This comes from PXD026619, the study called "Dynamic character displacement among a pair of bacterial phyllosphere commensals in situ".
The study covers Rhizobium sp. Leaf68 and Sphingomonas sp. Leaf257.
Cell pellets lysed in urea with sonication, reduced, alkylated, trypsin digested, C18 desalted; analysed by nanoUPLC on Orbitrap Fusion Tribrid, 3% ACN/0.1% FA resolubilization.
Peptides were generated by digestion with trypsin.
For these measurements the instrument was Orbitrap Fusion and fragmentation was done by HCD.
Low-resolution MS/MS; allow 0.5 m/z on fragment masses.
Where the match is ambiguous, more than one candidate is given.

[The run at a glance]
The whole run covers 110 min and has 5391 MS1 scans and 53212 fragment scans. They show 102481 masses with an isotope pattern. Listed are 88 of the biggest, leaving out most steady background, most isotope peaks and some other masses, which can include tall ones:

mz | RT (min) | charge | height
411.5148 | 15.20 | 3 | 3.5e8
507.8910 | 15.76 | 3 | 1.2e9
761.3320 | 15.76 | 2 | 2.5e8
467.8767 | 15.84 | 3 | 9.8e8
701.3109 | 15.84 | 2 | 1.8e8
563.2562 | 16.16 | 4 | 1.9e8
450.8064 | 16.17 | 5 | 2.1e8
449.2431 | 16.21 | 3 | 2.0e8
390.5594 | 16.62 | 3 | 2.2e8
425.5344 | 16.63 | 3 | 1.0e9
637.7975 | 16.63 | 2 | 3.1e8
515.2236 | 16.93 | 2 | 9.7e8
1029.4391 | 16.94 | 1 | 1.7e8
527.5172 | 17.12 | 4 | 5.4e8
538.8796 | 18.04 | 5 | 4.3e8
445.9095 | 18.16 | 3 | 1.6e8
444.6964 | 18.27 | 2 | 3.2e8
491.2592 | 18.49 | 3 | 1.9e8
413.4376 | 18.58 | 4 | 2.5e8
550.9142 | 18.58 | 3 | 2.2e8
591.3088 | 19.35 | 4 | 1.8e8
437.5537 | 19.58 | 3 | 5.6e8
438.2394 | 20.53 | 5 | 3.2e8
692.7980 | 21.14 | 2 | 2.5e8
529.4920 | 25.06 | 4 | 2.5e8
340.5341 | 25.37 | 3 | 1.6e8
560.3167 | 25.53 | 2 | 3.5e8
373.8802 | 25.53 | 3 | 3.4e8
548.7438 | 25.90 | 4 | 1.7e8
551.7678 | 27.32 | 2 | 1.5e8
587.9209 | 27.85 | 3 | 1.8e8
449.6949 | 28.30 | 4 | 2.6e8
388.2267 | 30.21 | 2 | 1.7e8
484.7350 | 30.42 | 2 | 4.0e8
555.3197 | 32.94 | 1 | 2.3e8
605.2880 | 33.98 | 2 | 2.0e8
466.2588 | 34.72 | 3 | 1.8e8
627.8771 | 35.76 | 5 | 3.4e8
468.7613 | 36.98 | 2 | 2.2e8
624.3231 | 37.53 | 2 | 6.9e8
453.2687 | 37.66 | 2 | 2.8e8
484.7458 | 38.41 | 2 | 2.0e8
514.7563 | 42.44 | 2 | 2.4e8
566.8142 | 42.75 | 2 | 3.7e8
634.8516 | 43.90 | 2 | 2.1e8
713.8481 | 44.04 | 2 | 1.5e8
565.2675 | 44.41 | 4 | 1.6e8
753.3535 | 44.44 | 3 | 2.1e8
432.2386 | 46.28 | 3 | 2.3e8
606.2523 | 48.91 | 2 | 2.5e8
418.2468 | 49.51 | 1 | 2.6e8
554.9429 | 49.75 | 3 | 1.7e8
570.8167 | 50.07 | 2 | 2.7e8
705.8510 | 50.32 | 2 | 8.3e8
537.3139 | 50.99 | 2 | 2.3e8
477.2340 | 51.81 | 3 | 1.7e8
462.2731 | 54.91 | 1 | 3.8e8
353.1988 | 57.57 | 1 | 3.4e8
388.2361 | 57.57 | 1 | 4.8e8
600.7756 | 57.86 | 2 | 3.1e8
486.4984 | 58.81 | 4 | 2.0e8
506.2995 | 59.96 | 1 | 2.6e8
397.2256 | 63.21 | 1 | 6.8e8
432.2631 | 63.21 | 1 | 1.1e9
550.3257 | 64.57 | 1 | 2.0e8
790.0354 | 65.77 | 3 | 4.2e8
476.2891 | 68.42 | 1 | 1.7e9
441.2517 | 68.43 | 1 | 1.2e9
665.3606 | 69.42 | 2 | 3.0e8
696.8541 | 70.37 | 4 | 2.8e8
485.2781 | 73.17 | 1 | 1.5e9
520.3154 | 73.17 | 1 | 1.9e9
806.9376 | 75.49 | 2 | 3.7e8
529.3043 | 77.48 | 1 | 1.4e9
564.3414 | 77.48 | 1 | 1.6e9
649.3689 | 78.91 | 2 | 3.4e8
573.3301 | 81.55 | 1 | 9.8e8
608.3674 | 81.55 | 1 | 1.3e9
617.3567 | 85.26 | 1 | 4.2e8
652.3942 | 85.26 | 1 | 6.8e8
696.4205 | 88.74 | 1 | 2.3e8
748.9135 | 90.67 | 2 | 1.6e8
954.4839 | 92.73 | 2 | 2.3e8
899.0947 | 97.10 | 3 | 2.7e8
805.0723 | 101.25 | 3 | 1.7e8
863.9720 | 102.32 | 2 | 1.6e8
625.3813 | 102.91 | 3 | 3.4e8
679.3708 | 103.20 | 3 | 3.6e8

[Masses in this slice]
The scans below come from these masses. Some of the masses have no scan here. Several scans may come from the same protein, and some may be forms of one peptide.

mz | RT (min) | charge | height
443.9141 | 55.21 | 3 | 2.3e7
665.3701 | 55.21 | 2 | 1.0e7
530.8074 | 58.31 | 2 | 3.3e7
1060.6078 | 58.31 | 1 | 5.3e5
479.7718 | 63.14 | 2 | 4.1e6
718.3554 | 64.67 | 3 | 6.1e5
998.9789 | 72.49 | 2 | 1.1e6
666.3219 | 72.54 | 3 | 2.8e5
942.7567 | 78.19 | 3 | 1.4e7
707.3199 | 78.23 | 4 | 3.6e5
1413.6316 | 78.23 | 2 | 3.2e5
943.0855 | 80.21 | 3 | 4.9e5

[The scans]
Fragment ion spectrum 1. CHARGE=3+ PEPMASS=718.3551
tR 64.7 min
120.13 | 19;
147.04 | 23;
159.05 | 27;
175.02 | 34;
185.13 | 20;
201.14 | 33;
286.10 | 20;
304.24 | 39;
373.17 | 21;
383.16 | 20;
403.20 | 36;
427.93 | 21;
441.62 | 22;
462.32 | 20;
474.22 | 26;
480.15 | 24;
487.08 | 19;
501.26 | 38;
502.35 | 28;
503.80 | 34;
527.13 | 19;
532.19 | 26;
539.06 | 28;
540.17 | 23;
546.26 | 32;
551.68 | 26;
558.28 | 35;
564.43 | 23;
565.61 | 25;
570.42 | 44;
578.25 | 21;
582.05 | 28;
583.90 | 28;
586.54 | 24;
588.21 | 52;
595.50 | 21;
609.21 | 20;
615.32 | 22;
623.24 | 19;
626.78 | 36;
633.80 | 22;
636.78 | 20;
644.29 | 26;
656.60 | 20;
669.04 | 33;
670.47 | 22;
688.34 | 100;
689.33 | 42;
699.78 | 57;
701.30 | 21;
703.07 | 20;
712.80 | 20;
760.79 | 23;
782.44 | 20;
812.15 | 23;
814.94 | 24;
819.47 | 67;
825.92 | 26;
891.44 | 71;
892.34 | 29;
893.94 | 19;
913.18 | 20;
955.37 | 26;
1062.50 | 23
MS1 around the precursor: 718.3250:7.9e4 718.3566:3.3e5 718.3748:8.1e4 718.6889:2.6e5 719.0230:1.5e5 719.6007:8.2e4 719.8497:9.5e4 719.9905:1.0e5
Top hit: RSASVSTSDLSSDAMALAVER, confident
Ions assigned:
175.02,y1+
286.10,y2-H2O+
304.24,y2+
403.20,y3+
474.22,y4+
501.26,b5+
546.26,b11++
588.21,b6+
891.44,b9+
892.34,b9+ isotope
955.37,y19++
1062.50,y10+

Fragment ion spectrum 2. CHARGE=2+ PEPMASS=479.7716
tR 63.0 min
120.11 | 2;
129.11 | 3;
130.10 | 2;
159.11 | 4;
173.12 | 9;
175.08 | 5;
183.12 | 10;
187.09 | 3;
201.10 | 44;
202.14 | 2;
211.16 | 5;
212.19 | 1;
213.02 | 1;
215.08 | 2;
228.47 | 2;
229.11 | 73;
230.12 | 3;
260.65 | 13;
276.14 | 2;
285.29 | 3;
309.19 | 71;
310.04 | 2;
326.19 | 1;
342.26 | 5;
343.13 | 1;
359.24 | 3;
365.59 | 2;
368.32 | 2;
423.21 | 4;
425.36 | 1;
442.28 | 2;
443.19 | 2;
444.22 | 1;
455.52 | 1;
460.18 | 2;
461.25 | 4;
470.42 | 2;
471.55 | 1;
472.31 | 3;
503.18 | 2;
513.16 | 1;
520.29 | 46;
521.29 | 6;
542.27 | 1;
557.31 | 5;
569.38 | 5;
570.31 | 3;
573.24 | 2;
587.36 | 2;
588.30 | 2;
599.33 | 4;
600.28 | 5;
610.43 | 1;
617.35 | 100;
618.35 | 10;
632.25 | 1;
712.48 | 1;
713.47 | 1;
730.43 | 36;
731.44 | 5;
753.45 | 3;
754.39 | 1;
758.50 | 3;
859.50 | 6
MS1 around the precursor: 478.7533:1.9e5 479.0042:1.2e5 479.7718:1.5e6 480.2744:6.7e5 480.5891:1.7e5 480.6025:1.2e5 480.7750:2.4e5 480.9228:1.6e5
Top hit: VELPPFTR, confident
Ions assigned:
120.11,imm F
175.08,y1+
201.10,a2+
211.16,b2-H2O+
229.11,b2+
260.65,y4++
309.19,y5++
342.26,b3+
423.21,y3+
503.18,y4-NH3+
520.29,y4+
521.29,y4+ isotope
599.33,y5-H2O+
600.28,y5-NH3+
617.35,y5+
618.35,y5+ isotope
730.43,y6+
731.44,y6+ isotope
859.50,y7+

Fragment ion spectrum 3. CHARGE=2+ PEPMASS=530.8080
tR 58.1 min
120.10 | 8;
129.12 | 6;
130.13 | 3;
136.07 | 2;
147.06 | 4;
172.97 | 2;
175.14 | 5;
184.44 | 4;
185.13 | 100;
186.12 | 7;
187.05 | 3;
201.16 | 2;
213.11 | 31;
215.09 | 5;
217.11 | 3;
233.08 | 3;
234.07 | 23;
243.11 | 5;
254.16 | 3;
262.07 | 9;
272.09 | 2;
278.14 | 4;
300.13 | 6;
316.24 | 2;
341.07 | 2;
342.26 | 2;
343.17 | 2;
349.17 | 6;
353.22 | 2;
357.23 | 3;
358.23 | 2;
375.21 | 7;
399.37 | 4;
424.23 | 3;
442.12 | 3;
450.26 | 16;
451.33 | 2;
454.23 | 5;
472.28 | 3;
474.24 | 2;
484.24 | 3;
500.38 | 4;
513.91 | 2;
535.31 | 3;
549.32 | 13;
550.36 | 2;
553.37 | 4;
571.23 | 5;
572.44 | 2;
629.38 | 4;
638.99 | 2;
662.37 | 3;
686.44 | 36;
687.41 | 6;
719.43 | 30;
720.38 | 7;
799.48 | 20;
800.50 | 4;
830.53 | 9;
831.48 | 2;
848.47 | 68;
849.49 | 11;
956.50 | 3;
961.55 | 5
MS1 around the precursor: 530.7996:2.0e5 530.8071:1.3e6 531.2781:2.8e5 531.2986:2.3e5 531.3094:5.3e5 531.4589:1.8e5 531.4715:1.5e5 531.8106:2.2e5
Top hit: VIEGIVTAMK, confident
Ions assigned:
129.12,y1-H2O+
147.06,y1+
185.13,a2+
213.11,b2+
278.14,y2+
342.26,b3+
349.17,y3+
399.37,b4+
450.26,y4+
451.33,y4+ isotope
549.32,y5+
550.36,y5+ isotope
662.37,y6+
719.43,y7+
720.38,y7+ isotope
830.53,y8-H2O+
848.47,y8+
849.49,y8+ isotope
961.55,y9+

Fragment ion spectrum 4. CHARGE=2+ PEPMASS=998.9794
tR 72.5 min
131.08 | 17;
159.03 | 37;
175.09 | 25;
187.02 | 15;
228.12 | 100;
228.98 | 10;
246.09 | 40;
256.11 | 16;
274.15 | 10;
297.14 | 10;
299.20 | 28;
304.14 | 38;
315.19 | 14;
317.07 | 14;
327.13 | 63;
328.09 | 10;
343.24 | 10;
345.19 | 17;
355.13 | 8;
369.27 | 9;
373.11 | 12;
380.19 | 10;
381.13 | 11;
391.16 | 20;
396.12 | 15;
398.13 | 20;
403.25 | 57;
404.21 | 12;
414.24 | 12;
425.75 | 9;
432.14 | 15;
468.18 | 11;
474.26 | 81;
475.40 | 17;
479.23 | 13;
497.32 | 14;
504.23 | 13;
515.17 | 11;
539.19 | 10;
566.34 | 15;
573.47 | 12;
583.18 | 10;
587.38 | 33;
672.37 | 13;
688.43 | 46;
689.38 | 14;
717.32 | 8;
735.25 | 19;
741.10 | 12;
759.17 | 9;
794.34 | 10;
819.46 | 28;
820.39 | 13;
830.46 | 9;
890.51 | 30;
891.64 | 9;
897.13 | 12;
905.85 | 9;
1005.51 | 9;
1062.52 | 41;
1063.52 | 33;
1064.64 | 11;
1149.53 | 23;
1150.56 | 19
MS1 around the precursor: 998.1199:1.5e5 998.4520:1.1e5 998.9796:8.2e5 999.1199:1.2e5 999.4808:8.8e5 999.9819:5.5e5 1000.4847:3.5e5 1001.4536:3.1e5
Against scan 1, this peptide measures about 156.10 Da lighter. Shared peaks include that scan's y1+, y2+, y3+, y4+ and y10+. Shifted by that mass: that scan's b5+ to 345.19 (b4+ here), b6+ to 432.14 (b5+ here), b9+ to 735.25 (b8+ here).
Top hit: SASVSTSDLSSDAMALAVER, confident
Ions assigned:
131.08,a2+
159.03,b2+
175.09,y1+
228.12,b3-H2O+
246.09,b3+
304.14,y2+
317.07,a4+
327.13,b4-H2O+
345.19,b4+
403.25,y3+
414.24,b5-H2O+
432.14,b5+
474.26,y4+
475.40,y4+ isotope
515.17,b6-H2O+
587.38,y5+
717.32,b8-H2O+
735.25,b8+
830.46,b9-H2O+
1062.52,y10+
1063.52,y10+ isotope
1149.53,y11+
1150.56,y11+ isotope

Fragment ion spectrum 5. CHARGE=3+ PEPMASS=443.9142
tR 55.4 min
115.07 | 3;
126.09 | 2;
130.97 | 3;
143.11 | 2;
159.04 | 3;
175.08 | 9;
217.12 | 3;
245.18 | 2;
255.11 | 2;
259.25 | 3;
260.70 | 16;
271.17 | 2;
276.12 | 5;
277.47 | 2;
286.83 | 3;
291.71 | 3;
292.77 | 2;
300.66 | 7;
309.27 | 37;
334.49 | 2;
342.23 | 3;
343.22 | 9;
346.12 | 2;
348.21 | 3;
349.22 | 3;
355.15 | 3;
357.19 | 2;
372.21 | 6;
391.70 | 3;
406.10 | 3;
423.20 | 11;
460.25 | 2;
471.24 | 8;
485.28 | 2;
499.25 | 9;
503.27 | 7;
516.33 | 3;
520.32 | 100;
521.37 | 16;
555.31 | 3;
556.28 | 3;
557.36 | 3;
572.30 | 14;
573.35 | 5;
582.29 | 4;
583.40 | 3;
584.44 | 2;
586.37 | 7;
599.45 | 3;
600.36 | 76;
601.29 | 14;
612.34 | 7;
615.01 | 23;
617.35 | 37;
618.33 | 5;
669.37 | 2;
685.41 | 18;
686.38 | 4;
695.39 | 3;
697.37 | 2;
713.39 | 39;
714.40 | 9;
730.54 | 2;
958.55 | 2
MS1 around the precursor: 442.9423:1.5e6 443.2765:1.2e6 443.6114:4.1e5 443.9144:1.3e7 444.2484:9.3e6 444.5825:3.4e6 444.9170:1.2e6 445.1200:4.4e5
Compared with scan 2, this peptide measures about 371.19 Da heavier. Shared peaks include that scan's y1+, y3+, y4+, y4++, y5+, y5++ and y6+. Moved by the same mass: that scan's b2+ to 600.36 (b6+ here), b3+ to 713.39 (b7+ here).
Top hit: TGGRVELPPFTR, confident
Ions assigned:
159.04,b2+
175.08,y1+
260.70,y4++
276.12,y2+
300.66,b6++
309.27,y5++
355.15,b4-NH3+
372.21,b4+
423.20,y3+
471.24,b5+
503.27,y4-NH3+
520.32,y4+
521.37,y4+ isotope
572.30,a6+
582.29,b6-H2O+
586.37,y10++
600.36,b6+
601.29,b6+ isotope
615.01,y11++
617.35,y5+
618.33,y5+ isotope
685.41,a7+
695.39,b7-H2O+
713.39,b7+
714.40,b7+ isotope
730.54,y6+
958.55,y8+

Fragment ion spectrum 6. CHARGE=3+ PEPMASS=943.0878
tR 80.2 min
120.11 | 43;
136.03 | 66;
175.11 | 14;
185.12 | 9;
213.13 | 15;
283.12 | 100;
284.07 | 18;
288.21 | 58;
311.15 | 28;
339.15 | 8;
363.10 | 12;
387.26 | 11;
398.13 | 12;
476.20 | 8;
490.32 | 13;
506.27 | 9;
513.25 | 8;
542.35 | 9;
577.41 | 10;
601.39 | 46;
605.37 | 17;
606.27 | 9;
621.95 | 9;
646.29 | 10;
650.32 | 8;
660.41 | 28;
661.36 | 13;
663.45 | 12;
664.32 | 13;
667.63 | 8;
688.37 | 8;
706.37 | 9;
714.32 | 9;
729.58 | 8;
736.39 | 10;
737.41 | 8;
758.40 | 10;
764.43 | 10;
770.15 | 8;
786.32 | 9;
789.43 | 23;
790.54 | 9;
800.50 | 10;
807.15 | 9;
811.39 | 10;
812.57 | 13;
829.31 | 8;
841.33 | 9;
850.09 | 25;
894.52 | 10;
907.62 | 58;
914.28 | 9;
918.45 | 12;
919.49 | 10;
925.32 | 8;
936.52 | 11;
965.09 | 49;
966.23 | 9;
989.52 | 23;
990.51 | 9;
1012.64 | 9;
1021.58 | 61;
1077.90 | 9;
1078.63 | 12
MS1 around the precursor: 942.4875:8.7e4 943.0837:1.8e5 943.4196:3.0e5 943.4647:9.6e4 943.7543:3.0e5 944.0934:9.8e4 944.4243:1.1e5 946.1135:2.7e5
Top hit: YFSDC[Carbamidomethyl]ILN[Deamidated]DRDPEPDAEEGLSDLR, fairly confident
Ions assigned:
120.11,imm F
136.03,imm Y
175.11,y1+
283.12,a2+
288.21,y2+
311.15,b2+
398.13,b3+
490.32,y4+
513.25,b4+
601.39,y11++
660.41,y6+
661.36,y6+ isotope
714.32,y13++
786.32,b6+
789.43,y7+
790.54,y7+ isotope
850.09,y15++
907.62,y16++
918.45,y8+
965.09,y17++
989.52,y9+
990.51,y9+ isotope
1012.64,y18-H2O++
1021.58,y18++
1077.90,y19++

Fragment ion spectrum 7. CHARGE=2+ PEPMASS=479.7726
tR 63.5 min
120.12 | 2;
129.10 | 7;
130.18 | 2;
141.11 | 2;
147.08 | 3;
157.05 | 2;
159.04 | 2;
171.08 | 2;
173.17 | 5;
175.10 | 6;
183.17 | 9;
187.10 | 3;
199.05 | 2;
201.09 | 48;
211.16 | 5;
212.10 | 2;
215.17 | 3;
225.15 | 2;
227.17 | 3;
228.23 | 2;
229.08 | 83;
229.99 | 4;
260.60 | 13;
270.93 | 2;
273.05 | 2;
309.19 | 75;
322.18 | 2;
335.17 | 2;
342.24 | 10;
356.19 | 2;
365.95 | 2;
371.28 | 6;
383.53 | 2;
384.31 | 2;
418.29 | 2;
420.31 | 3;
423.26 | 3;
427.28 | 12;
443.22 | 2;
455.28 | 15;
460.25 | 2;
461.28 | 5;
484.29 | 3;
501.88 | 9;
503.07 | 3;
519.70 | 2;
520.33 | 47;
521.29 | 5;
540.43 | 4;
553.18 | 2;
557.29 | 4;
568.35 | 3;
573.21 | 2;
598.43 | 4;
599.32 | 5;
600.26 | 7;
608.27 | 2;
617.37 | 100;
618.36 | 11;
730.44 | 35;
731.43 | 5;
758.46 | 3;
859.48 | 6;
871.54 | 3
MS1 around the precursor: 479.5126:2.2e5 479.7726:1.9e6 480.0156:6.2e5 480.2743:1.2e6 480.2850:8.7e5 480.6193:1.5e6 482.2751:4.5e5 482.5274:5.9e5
The same precursor as scan 2. The peaks in common include scan 2's y1+, y3+, y4+, y4++, y5+, y5++, y6+ and y7+.
Top hit: VELPPFTR, fairly confident
Ions assigned:
120.12,imm F
175.10,y1+
201.09,a2+
211.16,b2-H2O+
229.08,b2+
260.60,y4++
309.19,y5++
342.24,b3+
423.26,y3+
520.33,y4+
521.29,y4+ isotope
599.32,y5-H2O+
600.26,y5-NH3+
617.37,y5+
618.36,y5+ isotope
730.44,y6+
731.43,y6+ isotope
859.48,y7+

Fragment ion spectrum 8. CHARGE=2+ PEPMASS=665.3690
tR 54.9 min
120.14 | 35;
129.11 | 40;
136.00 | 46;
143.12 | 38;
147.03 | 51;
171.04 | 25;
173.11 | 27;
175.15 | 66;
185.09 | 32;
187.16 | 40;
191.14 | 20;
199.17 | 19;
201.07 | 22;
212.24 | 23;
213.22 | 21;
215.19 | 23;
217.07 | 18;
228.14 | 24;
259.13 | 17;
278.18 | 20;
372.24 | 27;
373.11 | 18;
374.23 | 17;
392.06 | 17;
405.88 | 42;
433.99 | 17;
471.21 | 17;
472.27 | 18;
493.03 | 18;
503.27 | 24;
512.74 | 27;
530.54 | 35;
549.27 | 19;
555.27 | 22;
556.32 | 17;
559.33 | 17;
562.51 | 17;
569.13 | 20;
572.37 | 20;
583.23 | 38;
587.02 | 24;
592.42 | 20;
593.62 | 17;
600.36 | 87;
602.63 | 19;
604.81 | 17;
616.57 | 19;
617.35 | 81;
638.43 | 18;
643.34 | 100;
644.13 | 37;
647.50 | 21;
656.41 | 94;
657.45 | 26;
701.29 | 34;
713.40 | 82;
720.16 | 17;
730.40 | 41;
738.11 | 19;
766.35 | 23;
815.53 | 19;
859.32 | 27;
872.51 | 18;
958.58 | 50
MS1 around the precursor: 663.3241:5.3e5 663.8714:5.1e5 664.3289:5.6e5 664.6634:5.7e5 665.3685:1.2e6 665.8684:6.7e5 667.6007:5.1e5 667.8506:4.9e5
The same neutral mass as scan 5, in a different charge state and at about the same time. Recurring here: that scan's b4+, b5+, b6+, b7+, y1+, y5+, y6+ and y8+.
Top hit: TGGRVELPPFTR, confident
Ions assigned:
120.14,imm F
175.15,y1+
259.13,y2-NH3+
372.24,b4+
405.88,b8++
471.21,b5+
503.27,y4-NH3+
572.37,a6+
600.36,b6+
617.35,y5+
656.41,precursor-H2O++
713.40,b7+
730.40,y6+
958.58,y8+

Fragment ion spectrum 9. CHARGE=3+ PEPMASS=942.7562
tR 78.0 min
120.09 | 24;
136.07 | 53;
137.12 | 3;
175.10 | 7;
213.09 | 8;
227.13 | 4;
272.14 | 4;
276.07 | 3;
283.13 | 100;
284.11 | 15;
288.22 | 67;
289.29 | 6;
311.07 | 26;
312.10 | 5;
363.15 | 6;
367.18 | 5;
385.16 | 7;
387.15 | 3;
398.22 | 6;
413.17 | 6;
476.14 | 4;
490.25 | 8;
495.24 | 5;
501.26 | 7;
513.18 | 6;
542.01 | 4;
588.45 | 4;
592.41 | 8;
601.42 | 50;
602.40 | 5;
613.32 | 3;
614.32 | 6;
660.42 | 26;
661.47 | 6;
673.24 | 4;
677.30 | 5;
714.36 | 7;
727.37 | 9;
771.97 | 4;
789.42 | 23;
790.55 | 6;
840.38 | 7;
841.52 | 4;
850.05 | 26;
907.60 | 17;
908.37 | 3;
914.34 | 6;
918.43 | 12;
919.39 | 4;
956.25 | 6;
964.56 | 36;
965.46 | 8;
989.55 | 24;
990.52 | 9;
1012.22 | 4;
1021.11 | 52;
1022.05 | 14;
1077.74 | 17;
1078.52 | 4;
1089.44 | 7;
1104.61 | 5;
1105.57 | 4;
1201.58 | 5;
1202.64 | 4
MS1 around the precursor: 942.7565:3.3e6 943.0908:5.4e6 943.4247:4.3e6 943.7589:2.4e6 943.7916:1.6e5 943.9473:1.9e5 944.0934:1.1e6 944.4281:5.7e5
Relative to scan 6, this peptide measures about 0.99 Da lighter. Shared peaks include that scan's y8+, y9+, y11++, y13++, y15++, y16++, y18++ and y19++.
Top hit: YFSDC[Carbamidomethyl]ILNDRDPEPDAEEGLSDLR, confident
Ions assigned:
120.09,imm F
136.07,imm Y
175.10,y1+
283.13,a2+
288.22,y2+
311.07,b2+
398.22,b3+
490.25,y4+
513.18,b4+
601.42,y11++
660.42,y6+
661.47,y6+ isotope
673.24,b5+
714.36,y13++
789.42,y7+
790.55,y7+ isotope
850.05,y15++
907.60,y16++
918.43,y8+
964.56,y17++
989.55,y9+
990.52,y9+ isotope
1021.11,y18++
1077.74,y19++
1104.61,y10+
1105.57,y10+ isotope
1201.58,y11+
1202.64,y11+ isotope

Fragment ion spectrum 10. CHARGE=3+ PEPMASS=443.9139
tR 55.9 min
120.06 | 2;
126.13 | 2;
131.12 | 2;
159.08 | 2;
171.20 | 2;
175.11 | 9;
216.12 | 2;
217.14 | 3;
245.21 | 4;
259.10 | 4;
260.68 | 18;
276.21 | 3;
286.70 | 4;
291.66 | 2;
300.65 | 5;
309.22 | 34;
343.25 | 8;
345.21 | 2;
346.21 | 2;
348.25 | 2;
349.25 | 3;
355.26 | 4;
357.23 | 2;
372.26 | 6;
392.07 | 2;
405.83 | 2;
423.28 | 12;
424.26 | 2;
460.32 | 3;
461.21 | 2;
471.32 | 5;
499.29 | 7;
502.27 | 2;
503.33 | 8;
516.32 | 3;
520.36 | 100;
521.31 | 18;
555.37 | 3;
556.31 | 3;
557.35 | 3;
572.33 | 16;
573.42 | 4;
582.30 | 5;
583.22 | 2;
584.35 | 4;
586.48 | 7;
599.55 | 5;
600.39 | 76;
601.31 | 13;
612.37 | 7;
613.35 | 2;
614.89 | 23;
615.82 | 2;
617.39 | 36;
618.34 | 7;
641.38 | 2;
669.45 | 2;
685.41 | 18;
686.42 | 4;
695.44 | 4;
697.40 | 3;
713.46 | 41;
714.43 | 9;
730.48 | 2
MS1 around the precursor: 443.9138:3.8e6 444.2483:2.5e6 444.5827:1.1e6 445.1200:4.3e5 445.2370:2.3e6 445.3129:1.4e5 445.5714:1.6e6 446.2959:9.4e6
The same precursor as scan 5 and at about the same time. Shared peaks include that scan's y3+, y4+, y4++, y5+, y5++, y6+, y10++ and y11++.
Top hit: TGGRVELPPFTR, confident
Ions assigned:
159.08,b2+
175.11,y1+
216.12,b3+
260.68,y4++
276.21,y2+
309.22,y5++
355.26,b4-NH3+
372.26,b4+
405.83,b8++
423.28,y3+
424.26,y3+ isotope
471.32,b5+
503.33,y4-NH3+
520.36,y4+
521.31,y4+ isotope
572.33,a6+
586.48,y10++
600.39,b6+
601.31,b6+ isotope
614.89,y11++
617.39,y5+
618.34,y5+ isotope
685.41,a7+
695.44,b7-H2O+
713.46,b7+
714.43,b7+ isotope
730.48,y6+

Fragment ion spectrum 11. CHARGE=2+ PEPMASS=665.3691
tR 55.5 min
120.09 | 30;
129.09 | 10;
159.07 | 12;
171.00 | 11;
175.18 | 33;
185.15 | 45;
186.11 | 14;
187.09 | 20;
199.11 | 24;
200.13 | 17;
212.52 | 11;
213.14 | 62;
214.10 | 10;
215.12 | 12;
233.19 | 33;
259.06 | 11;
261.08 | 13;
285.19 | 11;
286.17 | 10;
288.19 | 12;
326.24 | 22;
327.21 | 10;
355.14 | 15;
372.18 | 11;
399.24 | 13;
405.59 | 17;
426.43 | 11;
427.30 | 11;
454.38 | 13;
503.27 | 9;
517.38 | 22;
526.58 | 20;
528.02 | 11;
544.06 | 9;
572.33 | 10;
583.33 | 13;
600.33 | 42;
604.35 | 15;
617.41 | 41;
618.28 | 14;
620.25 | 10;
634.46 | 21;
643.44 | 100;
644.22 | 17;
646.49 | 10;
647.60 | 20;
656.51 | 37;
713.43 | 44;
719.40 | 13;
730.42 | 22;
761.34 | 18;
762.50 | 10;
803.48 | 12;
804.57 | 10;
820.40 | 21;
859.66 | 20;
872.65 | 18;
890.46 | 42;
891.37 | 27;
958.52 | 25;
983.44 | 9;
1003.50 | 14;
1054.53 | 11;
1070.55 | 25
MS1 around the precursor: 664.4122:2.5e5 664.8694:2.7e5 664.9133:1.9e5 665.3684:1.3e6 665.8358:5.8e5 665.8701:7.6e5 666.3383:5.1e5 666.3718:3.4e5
Same precursor as scan 8. Shared peaks include that scan's b4+, b6+, b7+, y1+, y5+, y6+ and y8+.
Top hit: TGGRVELPPFTR, confident
Ions assigned:
120.09,imm F
159.07,b2+
175.18,y1+
355.14,b4-NH3+
372.18,b4+
454.38,b9++ or b5-NH3+
503.27,y4-NH3+
572.33,a6+
583.33,b6-NH3+
600.33,b6+
617.41,y5+
618.28,y5+ isotope
656.51,precursor-H2O++
713.43,b7+
730.42,y6+
890.46,b9-NH3+
891.37,b9-NH3+ isotope
958.52,y8+
1054.53,b10+

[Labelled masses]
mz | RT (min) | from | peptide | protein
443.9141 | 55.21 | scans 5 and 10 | TGGRVELPPFTR | Gfo/Idh/MocA family oxidoreductase (A0ABU5LKV7)
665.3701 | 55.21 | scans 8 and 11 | TGGRVELPPFTR | Gfo/Idh/MocA family oxidoreductase (A0ABU5LKV7)
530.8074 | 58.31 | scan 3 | VIEGIVTAMK | Gfo/Idh/MocA family oxidoreductase (A0ABU5LKV7)
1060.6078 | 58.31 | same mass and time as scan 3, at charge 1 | VIEGIVTAMK | Gfo/Idh/MocA family oxidoreductase (A0ABU5LKV7)
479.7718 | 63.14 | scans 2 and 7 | VELPPFTR | Gfo/Idh/MocA family oxidoreductase (A0ABU5LKV7)
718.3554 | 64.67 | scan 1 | RSASVSTSDLSSDAMALAVER | a variant or close relative of Metallopeptidase TldD-related protein (A0ABU5LV29)
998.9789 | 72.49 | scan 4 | SASVSTSDLSSDAMALAVER | a variant or close relative of Metallopeptidase TldD-related protein (A0ABU5LV29)
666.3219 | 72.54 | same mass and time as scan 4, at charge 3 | SASVSTSDLSSDAMALAVER | a variant or close relative of Metallopeptidase TldD-related protein (A0ABU5LV29)
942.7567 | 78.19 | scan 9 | YFSDC[Carbamidomethyl]ILNDRDPEPDAEEGLSDLR | Gfo/Idh/MocA family oxidoreductase (A0ABU5LKV7)
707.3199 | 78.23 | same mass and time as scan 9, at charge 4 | YFSDC[Carbamidomethyl]ILNDRDPEPDAEEGLSDLR | Gfo/Idh/MocA family oxidoreductase (A0ABU5LKV7)
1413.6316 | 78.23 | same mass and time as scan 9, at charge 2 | YFSDC[Carbamidomethyl]ILNDRDPEPDAEEGLSDLR | Gfo/Idh/MocA family oxidoreductase (A0ABU5LKV7)
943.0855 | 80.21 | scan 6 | YFSDC[Carbamidomethyl]ILN[Deamidated]DRDPEPDAEEGLSDLR | Gfo/Idh/MocA family oxidoreductase (A0ABU5LKV7)

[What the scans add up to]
- Scans 1 and 4: 2 peptides of Metallopeptidase TldD-related protein (N4G62_16195, A0ABU5LV29, Sphingomonas sanguinis) or of its close relatives.
- Scans 2, 3, 5, 6, 7, 8, 9, 10 and 11: 4 peptides of Gfo/Idh/MocA family oxidoreductase (N4G62_00740, A0ABU5LKV7, Sphingomonas sanguinis). These scans cover residues 302-347 of its 377 residues.